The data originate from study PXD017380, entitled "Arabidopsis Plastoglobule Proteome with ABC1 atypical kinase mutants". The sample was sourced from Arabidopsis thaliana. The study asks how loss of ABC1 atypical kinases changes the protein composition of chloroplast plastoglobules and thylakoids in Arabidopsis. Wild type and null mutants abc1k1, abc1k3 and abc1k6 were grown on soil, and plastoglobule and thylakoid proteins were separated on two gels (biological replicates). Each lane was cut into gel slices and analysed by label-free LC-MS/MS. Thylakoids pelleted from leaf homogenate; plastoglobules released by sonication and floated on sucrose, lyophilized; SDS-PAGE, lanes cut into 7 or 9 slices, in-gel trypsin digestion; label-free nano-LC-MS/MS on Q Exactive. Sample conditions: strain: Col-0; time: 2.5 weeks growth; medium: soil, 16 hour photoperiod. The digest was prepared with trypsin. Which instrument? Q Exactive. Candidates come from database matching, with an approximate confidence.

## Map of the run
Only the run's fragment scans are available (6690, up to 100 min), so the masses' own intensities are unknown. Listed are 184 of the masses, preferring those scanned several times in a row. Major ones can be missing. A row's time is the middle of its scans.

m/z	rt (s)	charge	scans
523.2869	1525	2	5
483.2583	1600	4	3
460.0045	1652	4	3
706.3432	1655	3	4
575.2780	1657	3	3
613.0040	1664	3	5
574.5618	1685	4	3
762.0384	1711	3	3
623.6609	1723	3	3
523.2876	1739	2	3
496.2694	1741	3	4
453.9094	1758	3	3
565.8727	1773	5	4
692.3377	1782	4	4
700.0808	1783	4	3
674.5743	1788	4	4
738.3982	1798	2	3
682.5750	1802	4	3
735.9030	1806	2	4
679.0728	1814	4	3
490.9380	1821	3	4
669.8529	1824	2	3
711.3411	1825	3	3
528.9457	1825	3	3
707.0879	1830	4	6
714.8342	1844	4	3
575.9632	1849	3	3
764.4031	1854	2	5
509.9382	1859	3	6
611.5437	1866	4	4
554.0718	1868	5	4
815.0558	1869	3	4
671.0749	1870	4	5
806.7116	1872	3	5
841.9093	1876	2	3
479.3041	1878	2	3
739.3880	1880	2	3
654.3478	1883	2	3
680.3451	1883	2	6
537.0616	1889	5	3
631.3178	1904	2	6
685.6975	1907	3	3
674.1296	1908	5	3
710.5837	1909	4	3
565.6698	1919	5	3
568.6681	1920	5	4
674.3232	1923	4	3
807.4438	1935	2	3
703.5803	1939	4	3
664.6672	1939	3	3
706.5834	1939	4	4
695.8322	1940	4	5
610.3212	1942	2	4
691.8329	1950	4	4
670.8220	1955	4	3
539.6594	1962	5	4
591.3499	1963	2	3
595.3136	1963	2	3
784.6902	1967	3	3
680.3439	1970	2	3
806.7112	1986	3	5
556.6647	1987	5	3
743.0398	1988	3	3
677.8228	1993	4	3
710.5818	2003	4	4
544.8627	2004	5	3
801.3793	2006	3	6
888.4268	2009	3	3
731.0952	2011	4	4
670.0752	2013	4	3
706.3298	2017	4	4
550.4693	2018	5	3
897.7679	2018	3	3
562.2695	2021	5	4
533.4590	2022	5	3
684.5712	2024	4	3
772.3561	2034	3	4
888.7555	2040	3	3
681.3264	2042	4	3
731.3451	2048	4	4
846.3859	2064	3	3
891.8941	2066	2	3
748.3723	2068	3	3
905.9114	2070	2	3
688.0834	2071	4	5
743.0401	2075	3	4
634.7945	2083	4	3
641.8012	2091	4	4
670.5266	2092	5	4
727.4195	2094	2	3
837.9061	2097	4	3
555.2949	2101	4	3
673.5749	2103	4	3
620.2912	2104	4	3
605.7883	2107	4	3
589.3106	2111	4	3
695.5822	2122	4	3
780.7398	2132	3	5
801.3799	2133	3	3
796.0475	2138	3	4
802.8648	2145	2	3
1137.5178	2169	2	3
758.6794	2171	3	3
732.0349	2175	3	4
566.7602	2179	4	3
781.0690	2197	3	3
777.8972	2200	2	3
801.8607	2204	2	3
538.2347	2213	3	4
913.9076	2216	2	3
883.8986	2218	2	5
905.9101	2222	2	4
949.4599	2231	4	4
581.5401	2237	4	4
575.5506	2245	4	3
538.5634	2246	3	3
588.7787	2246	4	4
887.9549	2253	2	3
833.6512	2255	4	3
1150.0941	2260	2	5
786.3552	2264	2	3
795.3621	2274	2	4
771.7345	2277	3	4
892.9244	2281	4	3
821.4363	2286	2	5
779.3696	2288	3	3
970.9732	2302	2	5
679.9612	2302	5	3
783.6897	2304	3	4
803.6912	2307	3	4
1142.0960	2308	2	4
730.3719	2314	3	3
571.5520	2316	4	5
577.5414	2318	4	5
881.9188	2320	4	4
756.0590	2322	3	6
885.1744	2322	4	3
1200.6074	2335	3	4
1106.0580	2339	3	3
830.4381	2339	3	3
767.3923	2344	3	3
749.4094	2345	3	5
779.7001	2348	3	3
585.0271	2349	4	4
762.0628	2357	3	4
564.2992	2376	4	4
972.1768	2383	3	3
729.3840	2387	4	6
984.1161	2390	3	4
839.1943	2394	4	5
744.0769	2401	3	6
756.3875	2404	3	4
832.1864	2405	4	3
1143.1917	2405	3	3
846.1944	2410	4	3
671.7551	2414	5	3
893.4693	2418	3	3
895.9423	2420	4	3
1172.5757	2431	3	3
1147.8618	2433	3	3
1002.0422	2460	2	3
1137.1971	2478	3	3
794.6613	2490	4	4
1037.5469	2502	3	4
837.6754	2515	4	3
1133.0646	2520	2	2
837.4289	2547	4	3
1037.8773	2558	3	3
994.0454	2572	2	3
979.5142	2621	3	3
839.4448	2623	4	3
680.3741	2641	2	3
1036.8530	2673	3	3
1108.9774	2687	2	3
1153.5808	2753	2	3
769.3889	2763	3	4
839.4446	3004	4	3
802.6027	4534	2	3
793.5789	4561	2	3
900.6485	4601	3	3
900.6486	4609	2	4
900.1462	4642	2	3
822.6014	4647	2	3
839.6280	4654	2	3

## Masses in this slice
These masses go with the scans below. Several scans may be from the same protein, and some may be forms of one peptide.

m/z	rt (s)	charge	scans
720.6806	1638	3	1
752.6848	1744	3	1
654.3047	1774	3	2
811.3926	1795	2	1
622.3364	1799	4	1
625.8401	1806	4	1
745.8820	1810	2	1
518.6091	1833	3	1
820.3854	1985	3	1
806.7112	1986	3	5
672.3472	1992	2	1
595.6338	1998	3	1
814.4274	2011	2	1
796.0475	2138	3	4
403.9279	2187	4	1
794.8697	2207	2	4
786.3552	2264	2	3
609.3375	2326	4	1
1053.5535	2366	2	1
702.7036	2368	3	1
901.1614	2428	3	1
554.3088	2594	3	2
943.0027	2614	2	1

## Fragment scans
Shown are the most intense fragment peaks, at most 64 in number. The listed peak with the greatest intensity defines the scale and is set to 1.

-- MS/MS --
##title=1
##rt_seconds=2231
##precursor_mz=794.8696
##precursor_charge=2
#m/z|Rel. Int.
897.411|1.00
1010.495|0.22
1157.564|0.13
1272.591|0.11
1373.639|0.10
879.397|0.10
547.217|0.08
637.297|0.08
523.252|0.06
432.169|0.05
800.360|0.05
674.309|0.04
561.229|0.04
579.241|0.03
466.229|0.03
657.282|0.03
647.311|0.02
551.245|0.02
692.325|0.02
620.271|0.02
Interpretation: TNTDFLPYNGDGFK 99%
From: Oxygen-evolving enhancer protein 2-1, chloroplastic (PSBP1, Q42029)
Explained peaks:
466.229  y4
523.252  y5
637.297  y6
800.360  y7
897.411  y8
1010.495  y9
1157.564  y10
1272.591  y11
1373.639  y12
432.169  b4
579.241  b5
692.325  b6
620.271  y6-NH3
879.397  y8-H2O
561.229  b5-H2O
674.309  b6-H2O
551.245  a5
547.217  internal PYNGD

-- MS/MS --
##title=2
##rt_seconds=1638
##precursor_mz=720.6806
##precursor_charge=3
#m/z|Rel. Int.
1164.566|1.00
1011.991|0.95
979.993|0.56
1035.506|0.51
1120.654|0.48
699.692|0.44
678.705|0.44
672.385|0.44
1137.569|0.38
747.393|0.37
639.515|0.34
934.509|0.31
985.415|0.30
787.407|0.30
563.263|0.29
Interpretation: HSGRPGGM[+15.9949]TVETFDQLQQR 90%
From: Large ribosomal subunit protein uL13c (RPL13, Q9SYL9)
Explained peaks:
672.385  y5
787.407  y6
1035.506  y8
1164.566  y9
1011.991  y18++
563.263  b11++
979.993  y18-CH4SO++

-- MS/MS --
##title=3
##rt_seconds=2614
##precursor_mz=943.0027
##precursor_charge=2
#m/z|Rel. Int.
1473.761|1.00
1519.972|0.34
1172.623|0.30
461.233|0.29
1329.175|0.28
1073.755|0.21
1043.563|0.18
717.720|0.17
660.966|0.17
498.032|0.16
Interpretation: NLALSDVELQDLIAGADK 60%
From: Thylakoid lumenal 19 kDa protein, chloroplastic (At3g63540, P82658), if the peptide is right
Explained peaks:
461.233  y5
1043.563  y10
1172.623  y11
1473.761  y14

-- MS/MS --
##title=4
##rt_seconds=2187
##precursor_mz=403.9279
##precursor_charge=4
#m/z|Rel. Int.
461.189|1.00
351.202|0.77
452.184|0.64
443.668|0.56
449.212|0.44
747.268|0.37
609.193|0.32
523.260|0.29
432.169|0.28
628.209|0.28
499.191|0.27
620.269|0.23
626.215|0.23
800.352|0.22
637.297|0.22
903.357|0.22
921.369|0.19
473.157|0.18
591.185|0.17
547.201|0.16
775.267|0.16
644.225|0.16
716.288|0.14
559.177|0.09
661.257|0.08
Interpretation: TNTDFLPYNGDGFK plus an aluminium ion in place of three protons (+23.958 Da), site not determined 40%
From: Oxygen-evolving enhancer protein 2-1, chloroplastic (PSBP1, Q42029), if the peptide is right
Explained peaks:
351.202  y3
547.201  y5
661.257  y6
921.369  y8
461.189  y8++
432.169  b4
473.157  y4-NH3
644.225  y6-NH3
903.357  y8-H2O
452.184  y8-H2O++

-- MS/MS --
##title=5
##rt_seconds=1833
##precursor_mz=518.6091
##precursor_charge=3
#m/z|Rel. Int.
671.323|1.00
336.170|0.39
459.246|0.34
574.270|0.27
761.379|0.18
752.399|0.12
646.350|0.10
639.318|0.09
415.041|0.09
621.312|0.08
Interpretation: IPQTASATLPDFHR 60%
From: AIG2-like protein D (AIG2LD, A8MRP2), if the peptide is right
Explained peaks:
459.246  y3
574.270  y4
671.323  y5
336.170  y5++
752.399  b8-H2O

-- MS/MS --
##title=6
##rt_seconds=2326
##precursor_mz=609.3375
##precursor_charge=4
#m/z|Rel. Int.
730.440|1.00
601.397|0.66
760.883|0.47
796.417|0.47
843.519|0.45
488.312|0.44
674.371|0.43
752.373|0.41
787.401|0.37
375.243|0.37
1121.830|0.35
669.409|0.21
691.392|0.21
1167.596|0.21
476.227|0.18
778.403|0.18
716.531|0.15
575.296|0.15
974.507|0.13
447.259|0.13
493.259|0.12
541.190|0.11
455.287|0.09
Interpretation: QNLHVVKPSTSVDDALELLVEK 90%
From: CBS domain-containing protein CBSX2, chloroplastic (CBSX2, Q9C5D0)
Explained peaks:
488.312  y4
601.397  y5
730.440  y6
843.519  y7
493.259  b4
691.392  b6
760.883  b14++
796.417  b15++
476.227  b4-NH3
575.296  b5-NH3
674.371  b6-NH3
752.373  b14-NH3++
787.401  b15-H2O++
455.287  internal ELLV

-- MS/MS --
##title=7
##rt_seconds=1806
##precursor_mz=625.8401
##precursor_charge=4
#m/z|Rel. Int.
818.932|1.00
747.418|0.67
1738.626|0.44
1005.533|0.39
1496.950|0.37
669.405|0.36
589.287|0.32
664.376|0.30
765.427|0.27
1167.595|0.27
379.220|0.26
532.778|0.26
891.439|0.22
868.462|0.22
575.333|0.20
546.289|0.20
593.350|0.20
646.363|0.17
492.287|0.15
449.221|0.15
Interpretation: HQLITATVNGGKLYIC[+57.0215]K[+14.0157]AQAGDK 30% / HQLITATVNGGKLYIC[+57.0215]KAQAGD[+14.0157]K 5%
From: Oxygen-evolving enhancer protein 2-1, chloroplastic (PSBP1, Q42029) (or a close relative), if the peptide is right
Explained peaks under the best match:
589.287  y6
891.439  y8
1167.595  y10
818.932  y15++
546.289  y15+++
868.462  y16++
492.287  b4
593.350  b5
664.376  b6
765.427  b7
575.333  b5-H2O
646.363  b6-H2O
747.418  b7-H2O

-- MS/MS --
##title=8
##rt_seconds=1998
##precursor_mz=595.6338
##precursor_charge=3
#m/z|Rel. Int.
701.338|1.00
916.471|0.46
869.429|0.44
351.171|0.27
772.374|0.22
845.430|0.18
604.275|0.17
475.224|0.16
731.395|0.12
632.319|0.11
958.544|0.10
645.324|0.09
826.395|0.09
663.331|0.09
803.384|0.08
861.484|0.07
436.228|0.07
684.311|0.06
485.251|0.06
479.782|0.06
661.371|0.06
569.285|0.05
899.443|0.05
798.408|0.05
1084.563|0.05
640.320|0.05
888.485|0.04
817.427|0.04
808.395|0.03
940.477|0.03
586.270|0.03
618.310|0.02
Interpretation: LYAHFVNAPAPEWNR 99%
From: Thylakoid lumenal 19 kDa protein, chloroplastic (At3g63540, P82658)
Explained peaks:
701.338  y5
351.171  y5++
772.374  y6
869.429  y7
940.477  y8
485.251  b4
632.319  b5
731.395  b6
845.430  b7
916.471  b8
1084.563  b10
586.270  y4-H2O
684.311  y5-NH3
899.443  b8-NH3

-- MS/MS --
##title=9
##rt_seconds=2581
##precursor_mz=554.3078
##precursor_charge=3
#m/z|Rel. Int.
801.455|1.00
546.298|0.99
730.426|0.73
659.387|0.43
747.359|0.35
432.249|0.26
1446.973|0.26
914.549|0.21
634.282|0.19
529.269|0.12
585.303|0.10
Interpretation: AYQAAEIIAAINGISR 90%
From: Phosphoglycerate mutase family protein (At5g62840, A0A178UQ29)
Explained peaks:
432.249  y4
546.298  y5
659.387  y6
730.426  y7
801.455  y8
914.549  y9
634.282  b6
747.359  b7
529.269  y5-NH3

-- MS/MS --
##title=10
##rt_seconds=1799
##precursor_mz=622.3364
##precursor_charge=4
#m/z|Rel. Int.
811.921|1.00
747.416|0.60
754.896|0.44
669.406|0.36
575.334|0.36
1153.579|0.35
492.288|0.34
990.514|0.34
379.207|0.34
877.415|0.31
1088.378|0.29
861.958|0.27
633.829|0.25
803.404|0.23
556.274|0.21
Interpretation: HQLITATVNGGKLYIC[+57.0215]KAQAGDK 90%
From: Oxygen-evolving enhancer protein 2-1, chloroplastic (PSBP1, Q42029) (or a close relative)
Explained peaks:
877.415  y8
990.514  y9
1153.579  y10
633.829  y11++
754.896  y14++
811.921  y15++
379.207  b3
492.288  b4
803.404  y15-NH3++
575.334  b5-H2O
747.416  b7-H2O

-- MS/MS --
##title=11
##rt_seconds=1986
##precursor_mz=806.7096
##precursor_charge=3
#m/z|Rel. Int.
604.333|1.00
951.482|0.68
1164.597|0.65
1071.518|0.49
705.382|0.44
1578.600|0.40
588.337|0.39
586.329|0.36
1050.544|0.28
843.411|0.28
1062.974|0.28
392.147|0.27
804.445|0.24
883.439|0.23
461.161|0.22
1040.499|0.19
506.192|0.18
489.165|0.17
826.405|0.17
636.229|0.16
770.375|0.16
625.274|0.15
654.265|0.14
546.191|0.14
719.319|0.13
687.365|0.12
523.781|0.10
Interpretation: FEDNFDATSNLNVM[+15.9949]VTP[+15.9949]TDKK 70%
From: Oxygen-evolving enhancer protein 2-1, chloroplastic (PSBP1, Q42029), if the peptide is right
Explained peaks:
604.333  y5
705.382  y6
804.445  y7
951.482  y8
1050.544  y9
1164.597  y10
883.439  y16++
1071.518  y19++
392.147  b3
506.192  b4
586.329  y5-H2O
687.365  y6-H2O
489.165  b4-NH3
636.229  b5-NH3

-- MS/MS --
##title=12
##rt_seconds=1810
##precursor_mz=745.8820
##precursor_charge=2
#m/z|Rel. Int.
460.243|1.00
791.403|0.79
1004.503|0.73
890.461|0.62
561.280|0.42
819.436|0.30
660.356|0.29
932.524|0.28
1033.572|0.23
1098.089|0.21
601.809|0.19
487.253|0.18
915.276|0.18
Interpretation: ATSNLNVMVTPTDK 90%
From: Oxygen-evolving enhancer protein 2-1, chloroplastic (PSBP1, Q42029)
Explained peaks:
460.243  y4
561.280  y5
660.356  y6
791.403  y7
890.461  y8
1004.503  y9
487.253  b5

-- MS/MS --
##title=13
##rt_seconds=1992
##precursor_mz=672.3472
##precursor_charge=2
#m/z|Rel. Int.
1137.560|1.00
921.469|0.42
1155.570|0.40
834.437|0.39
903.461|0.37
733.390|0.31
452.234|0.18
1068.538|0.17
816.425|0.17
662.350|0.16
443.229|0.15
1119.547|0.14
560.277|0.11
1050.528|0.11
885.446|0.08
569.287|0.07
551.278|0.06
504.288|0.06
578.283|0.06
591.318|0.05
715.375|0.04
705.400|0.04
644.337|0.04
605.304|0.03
Interpretation: KFVESAATSFSVA 95%
From: Oxygen-evolving enhancer protein 2-1, chloroplastic (PSBP1, Q42029)
Explained peaks:
504.288  b4
591.318  b5
662.350  b6
733.390  b7
834.437  b8
921.469  b9
1068.538  b10
1155.570  b11
578.283  b11++
644.337  b6-H2O
715.375  b7-H2O
816.425  b8-H2O
903.461  b9-H2O
452.234  b9-H2O++
1050.528  b10-H2O
1137.560  b11-H2O
569.287  b11-H2O++

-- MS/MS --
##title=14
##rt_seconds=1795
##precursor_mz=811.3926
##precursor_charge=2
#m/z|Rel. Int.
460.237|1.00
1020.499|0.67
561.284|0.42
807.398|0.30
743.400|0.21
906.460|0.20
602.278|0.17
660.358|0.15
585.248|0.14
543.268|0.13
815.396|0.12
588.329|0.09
Relative to scan 12, this peptide measures about 131.02 Da heavier. Shared peaks include scan 12's y4, y5 and y6.
Interpretation: DATSNLNVM[+15.9949]VTPTDK 90%
From: Oxygen-evolving enhancer protein 2-1, chloroplastic (PSBP1, Q42029)
Explained peaks:
460.237  y4
561.284  y5
660.358  y6
807.398  y7
906.460  y8
1020.499  y9
602.278  b6
815.396  b8
543.268  y5-H2O
585.248  b6-NH3

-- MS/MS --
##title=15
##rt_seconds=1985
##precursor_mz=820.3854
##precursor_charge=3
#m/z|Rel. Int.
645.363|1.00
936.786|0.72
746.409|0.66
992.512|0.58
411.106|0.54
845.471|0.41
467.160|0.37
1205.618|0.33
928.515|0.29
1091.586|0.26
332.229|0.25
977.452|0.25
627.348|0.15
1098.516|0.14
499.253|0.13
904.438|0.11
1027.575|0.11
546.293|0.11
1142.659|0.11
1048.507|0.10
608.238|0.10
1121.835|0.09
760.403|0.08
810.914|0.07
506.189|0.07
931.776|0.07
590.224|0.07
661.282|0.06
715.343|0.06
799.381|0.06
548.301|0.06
Interpretation: FEDNFDATSNLNVM[+15.9949]VTPTDK[+57.0215]K 65% / FEDNFDATSNLNVM[+15.9949]VTPTDKK[+57.0215] 5%
From: Oxygen-evolving enhancer protein 2-1, chloroplastic (PSBP1, Q42029), if the peptide is right
Explained peaks under the best match:
332.229  y2
548.301  y4
645.363  y5
746.409  y6
845.471  y7
992.512  y8
1091.586  y9
546.293  y9++
1205.618  y10
760.403  y13++
810.914  y14++
506.189  b4
627.348  y5-H2O
928.515  y8-CH4SO
1027.575  y9-CH4SO
499.253  internal PTDK[+57.0215]

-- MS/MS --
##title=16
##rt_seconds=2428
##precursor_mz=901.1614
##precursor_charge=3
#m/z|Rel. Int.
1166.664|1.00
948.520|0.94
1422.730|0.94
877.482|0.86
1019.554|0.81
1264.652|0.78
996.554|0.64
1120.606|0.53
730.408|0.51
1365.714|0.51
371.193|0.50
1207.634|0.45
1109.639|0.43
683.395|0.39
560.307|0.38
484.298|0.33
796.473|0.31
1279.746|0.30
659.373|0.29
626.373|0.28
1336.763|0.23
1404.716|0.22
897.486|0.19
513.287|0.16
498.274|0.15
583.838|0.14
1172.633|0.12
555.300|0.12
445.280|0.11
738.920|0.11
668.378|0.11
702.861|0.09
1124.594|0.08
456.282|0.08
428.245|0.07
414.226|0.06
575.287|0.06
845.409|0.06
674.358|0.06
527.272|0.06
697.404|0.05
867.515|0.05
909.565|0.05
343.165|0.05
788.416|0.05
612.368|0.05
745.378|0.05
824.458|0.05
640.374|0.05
Interpretation: AVEAIKPGMVLGLGTGSTAAFAVDQIGK 99%
From: Probable ribose-5-phosphate isomerase 3, chloroplastic (RPI3, Q9S726)
Explained peaks:
445.280  y4
560.307  y5
659.373  y6
730.408  y7
877.482  y8
948.520  y9
1019.554  y10
1120.606  y11
1207.634  y12
1264.652  y13
1365.714  y14
1422.730  y15
371.193  b4
612.368  b6
897.486  b9
996.554  b10
1109.639  b11
1166.664  b12
583.838  b12++
1279.746  b13
640.374  b13++
1336.763  b14
428.245  y4-NH3
674.358  y14-H2O++
1404.716  y15-H2O
702.861  y15-H2O++
788.416  y17-NH3++
738.920  b16-H2O++
498.274  internal PGMVL
555.300  internal PGMVLG

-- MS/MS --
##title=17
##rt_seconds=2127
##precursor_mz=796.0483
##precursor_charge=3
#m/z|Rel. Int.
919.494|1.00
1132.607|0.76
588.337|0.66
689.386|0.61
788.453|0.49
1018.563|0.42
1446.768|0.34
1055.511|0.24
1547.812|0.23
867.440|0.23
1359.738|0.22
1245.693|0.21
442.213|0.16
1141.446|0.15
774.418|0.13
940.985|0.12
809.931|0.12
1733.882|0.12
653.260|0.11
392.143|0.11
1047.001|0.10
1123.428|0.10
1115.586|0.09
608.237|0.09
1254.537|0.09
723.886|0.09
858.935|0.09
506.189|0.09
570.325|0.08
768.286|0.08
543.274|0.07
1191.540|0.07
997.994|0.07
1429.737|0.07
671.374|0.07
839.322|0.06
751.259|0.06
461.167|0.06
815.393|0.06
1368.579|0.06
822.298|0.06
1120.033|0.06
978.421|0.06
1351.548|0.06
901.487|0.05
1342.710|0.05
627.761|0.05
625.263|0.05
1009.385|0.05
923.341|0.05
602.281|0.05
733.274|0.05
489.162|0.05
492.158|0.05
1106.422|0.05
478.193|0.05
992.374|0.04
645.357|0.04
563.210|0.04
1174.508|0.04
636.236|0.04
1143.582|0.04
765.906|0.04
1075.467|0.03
Interpretation: FEDNFDATSNLNVMVTPTDKK 99%
From: Oxygen-evolving enhancer protein 2-1, chloroplastic (PSBP1, Q42029)
Explained peaks:
588.337  y5
689.386  y6
788.453  y7
919.494  y8
1018.563  y9
1132.607  y10
1245.693  y11
1359.738  y12
1446.768  y13
723.886  y13++
1547.812  y14
774.418  y14++
809.931  y15++
1733.882  y16
867.440  y16++
940.985  y17++
997.994  y18++
1055.511  y19++
1120.033  y20++
392.143  b3
506.189  b4
653.260  b5
768.286  b6
839.322  b7
1141.446  b10
1254.537  b11
1368.579  b12
570.325  y5-H2O
671.374  y6-H2O
901.487  y8-H2O
1115.586  y10-NH3
1342.710  y12-NH3
1429.737  y13-NH3
765.906  y14-NH3++
858.935  y16-NH3++
1047.001  y19-NH3++
489.162  b4-NH3
636.236  b5-NH3
751.259  b6-NH3
822.298  b7-NH3
923.341  b8-NH3
1009.385  b9-H2O
1123.428  b10-H2O
1351.548  b12-NH3
478.193  a4
625.263  a5

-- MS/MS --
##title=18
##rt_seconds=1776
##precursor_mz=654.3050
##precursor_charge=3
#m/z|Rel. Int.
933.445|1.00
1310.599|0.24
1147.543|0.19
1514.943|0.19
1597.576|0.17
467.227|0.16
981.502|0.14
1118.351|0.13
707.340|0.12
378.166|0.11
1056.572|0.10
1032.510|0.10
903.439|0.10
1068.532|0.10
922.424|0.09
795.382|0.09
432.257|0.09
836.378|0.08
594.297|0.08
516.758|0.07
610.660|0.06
Interpretation: TSAEYVYDVPEGW[+31.9898]KER 40%
From: Thylakoid lumenal 19 kDa protein, chloroplastic (At3g63540, P82658), if the peptide is right
Explained peaks:
432.257  y3
707.340  y5
836.378  y6
933.445  y7
467.227  y7++
1032.510  y8
516.758  y8++
1147.543  y9
1310.599  y10
378.166  internal VYD

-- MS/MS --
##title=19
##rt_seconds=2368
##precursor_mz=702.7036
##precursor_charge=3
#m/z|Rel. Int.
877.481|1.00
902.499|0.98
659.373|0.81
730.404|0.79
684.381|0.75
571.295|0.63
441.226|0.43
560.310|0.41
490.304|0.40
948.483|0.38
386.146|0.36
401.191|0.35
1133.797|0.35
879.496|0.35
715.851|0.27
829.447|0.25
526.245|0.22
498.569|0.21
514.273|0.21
Relative to scan 16, the neutral mass is about 595.37 Da lighter. Shared peaks include that scan's y5, y6, y7 and y8. Shifted by that mass: that scan's b10 to 401.191 (b4 here), b11 to 514.273 (b5 here), b12 to 571.295 (b6 here), b13 to 684.381 (b7 here).
Interpretation: P[+15.9949]GMVLGLGTGSTAAFAVDQIGK 65% / PGM[+15.9949]VLGLGTGSTAAFAVDQIGK 25%
From: Probable ribose-5-phosphate isomerase 3, chloroplastic (RPI3, Q9S726)
Explained peaks under the best match:
560.310  y5
659.373  y6
730.404  y7
877.481  y8
401.191  b4
514.273  b5
571.295  b6
684.381  b7

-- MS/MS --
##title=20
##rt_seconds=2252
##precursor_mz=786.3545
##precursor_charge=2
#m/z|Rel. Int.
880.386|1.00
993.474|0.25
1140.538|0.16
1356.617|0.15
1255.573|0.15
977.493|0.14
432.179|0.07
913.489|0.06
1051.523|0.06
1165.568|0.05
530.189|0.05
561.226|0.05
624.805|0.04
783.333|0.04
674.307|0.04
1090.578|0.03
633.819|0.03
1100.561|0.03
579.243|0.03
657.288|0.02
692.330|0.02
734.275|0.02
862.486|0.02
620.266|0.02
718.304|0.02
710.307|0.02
Relative to scan 1, the neutral mass is about 17.03 Da lighter. Shared peaks include that scan's b4, b5 and b6. Moved by the same mass: that scan's y6 to 620.266, y7 to 783.333, y8 to 880.386, y9 to 993.474, y10 to 1140.538.
Interpretation: TNTDFLPYN[-17.0265]GDGFK 70%
From: Oxygen-evolving enhancer protein 2-1, chloroplastic (PSBP1, Q42029), if the peptide is right
Explained peaks:
620.266  y6
783.333  y7
880.386  y8
993.474  y9
1140.538  y10
1255.573  y11
1356.617  y12
432.179  b4
579.243  b5
692.330  b6
561.226  b5-H2O
674.307  b6-H2O
530.189  internal PYN[-17.0265]GD

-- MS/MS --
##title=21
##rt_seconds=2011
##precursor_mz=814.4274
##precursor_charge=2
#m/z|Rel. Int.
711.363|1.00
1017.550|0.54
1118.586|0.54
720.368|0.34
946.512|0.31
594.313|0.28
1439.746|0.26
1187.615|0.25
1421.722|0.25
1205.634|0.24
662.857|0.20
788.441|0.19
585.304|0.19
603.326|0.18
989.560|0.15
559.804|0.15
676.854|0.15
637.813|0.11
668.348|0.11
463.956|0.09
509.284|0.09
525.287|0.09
Against scan 13, the neutral mass is about 284.16 Da heavier. Shifted by that mass: scan 13's b4 to 788.441 (b7 here), b6 to 946.512 (b9 here), b7 to 1017.550 (b10 here), b8 to 1118.586 (b11 here), b9 to 1205.634 (b12 here).
Interpretation: GARKFVESAATSFSVA 90%
From: Oxygen-evolving enhancer protein 2-1, chloroplastic (PSBP1, Q42029)
Explained peaks:
788.441  b7
946.512  b9
1017.550  b10
509.284  b10++
1118.586  b11
559.804  b11++
1205.634  b12
603.326  b12++
676.854  b13++
1439.746  b14
720.368  b14++
1187.615  b12-H2O
594.313  b12-H2O++
668.348  b13-NH3++
1421.722  b14-H2O
711.363  b14-H2O++
989.560  a10

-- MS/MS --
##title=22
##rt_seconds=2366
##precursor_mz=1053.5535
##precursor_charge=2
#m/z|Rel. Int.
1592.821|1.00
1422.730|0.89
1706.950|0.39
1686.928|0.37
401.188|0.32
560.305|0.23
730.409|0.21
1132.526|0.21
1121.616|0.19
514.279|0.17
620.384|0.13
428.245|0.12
Interpretation: P[+15.9949]GMVLGLGTGSTAAFAVDQIGK 40% / PGM[+15.9949]VLGLGTGSTAAFAVDQIGK 20%
From: Probable ribose-5-phosphate isomerase 3, chloroplastic (RPI3, Q9S726), if the peptide is right
Explained peaks under the best match:
560.305  y5
730.409  y7
1422.730  y15
1592.821  y17
401.188  b4
514.279  b5
428.245  y4-NH3

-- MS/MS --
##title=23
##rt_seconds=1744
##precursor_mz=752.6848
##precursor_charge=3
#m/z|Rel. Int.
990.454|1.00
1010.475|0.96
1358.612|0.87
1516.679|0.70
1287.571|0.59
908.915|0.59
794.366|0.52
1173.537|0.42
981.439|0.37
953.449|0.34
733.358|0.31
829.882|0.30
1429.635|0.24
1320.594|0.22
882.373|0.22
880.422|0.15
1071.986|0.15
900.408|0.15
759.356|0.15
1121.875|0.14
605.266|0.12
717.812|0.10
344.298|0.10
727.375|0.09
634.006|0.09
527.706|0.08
Interpretation: IYYGTAASAANYGGYGGNSDRK 99%
From: Thylakoid lumenal 19 kDa protein, chloroplastic (At3g63540, P82658)
Explained peaks:
733.358  y7
953.449  y9
1010.475  y10
1173.537  y11
1287.571  y12
1358.612  y13
1429.635  y14
1516.679  y15
794.366  y16++
829.882  y17++
908.915  y19++
990.454  y20++
1071.986  y21++
900.408  y19-NH3++
981.439  y20-H2O++
880.422  b9-H2O

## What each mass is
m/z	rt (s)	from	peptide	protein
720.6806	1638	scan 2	HSGRPGGM[+15.9949]TVETFDQLQQR	RPL13
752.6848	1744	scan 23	IYYGTAASAANYGGYGGNSDRK	At3g63540
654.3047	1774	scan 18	TSAEYVYDVPEGW[+31.9898]KER (only a guess)	At3g63540, if the peptide is right
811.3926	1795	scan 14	DATSNLNVM[+15.9949]VTPTDK	PSBP1
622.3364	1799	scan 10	HQLITATVNGGKLYIC[+57.0215]KAQAGDK	PSBP1 (or a close relative)
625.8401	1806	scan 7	HQLITATVNGGKLYIC[+57.0215]K[+14.0157]AQAGDK (only a guess)	PSBP1 (or a close relative), if the peptide is right
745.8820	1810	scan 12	ATSNLNVMVTPTDK	PSBP1
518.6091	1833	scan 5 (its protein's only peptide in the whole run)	IPQTASATLPDFHR (uncertain)	AIG2LD, if the peptide is right (rests on one peptide)
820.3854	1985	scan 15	FEDNFDATSNLNVM[+15.9949]VTPTDK[+57.0215]K (uncertain)	PSBP1, if the peptide is right
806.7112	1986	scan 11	FEDNFDATSNLNVM[+15.9949]VTP[+15.9949]TDKK (uncertain)	PSBP1, if the peptide is right
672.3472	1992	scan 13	KFVESAATSFSVA	PSBP1
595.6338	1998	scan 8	LYAHFVNAPAPEWNR	At3g63540
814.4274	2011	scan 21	GARKFVESAATSFSVA	PSBP1
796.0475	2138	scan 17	FEDNFDATSNLNVMVTPTDKK	PSBP1
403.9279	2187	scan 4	TNTDFLPYNGDGFK with an aluminium ion in place of three protons (+23.958 Da) (unlocalised) (only a guess)	PSBP1, if the peptide is right
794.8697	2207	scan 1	TNTDFLPYNGDGFK	PSBP1
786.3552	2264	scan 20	TNTDFLPYN[-17.0265]GDGFK (uncertain)	PSBP1, if the peptide is right
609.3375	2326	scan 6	QNLHVVKPSTSVDDALELLVEK	CBSX2
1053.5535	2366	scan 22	P[+15.9949]GMVLGLGTGSTAAFAVDQIGK (only a guess)	RPI3, if the peptide is right
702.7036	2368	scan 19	P[+15.9949]GMVLGLGTGSTAAFAVDQIGK (site uncertain)	RPI3
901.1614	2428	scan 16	AVEAIKPGMVLGLGTGSTAAFAVDQIGK	RPI3
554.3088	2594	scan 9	AYQAAEIIAAINGISR	Phosphoglycerate mutase family protein (A0A178UQ29)
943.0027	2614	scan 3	NLALSDVELQDLIAGADK (uncertain)	At3g63540, if the peptide is right

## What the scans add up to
- Scans 1, 10, 12, 13, 14, 17 and 21: 7 peptides of Oxygen-evolving enhancer protein 2-1, chloroplastic (PSBP1, Q42029). These scans cover residues 91-104, 126-146, 221-243 and 248-263 of its 263 residues. 1 of the peptides could also come from a close relative. Scans 4, 7, 11, 15 and 20 may belong here too.
- Scans 8 and 23: 2 peptides of Thylakoid lumenal 19 kDa protein, chloroplastic (At3g63540, P82658). These scans cover residues 60-81 and 197-211 of its 229 residues. Scans 3 and 18 may belong here too.
- Scans 16 and 19: 2 peptides of Probable ribose-5-phosphate isomerase 3, chloroplastic (RPI3, Q9S726). These scans cover residues 56-83 of its 276 residues. Scan 22 may belong here too.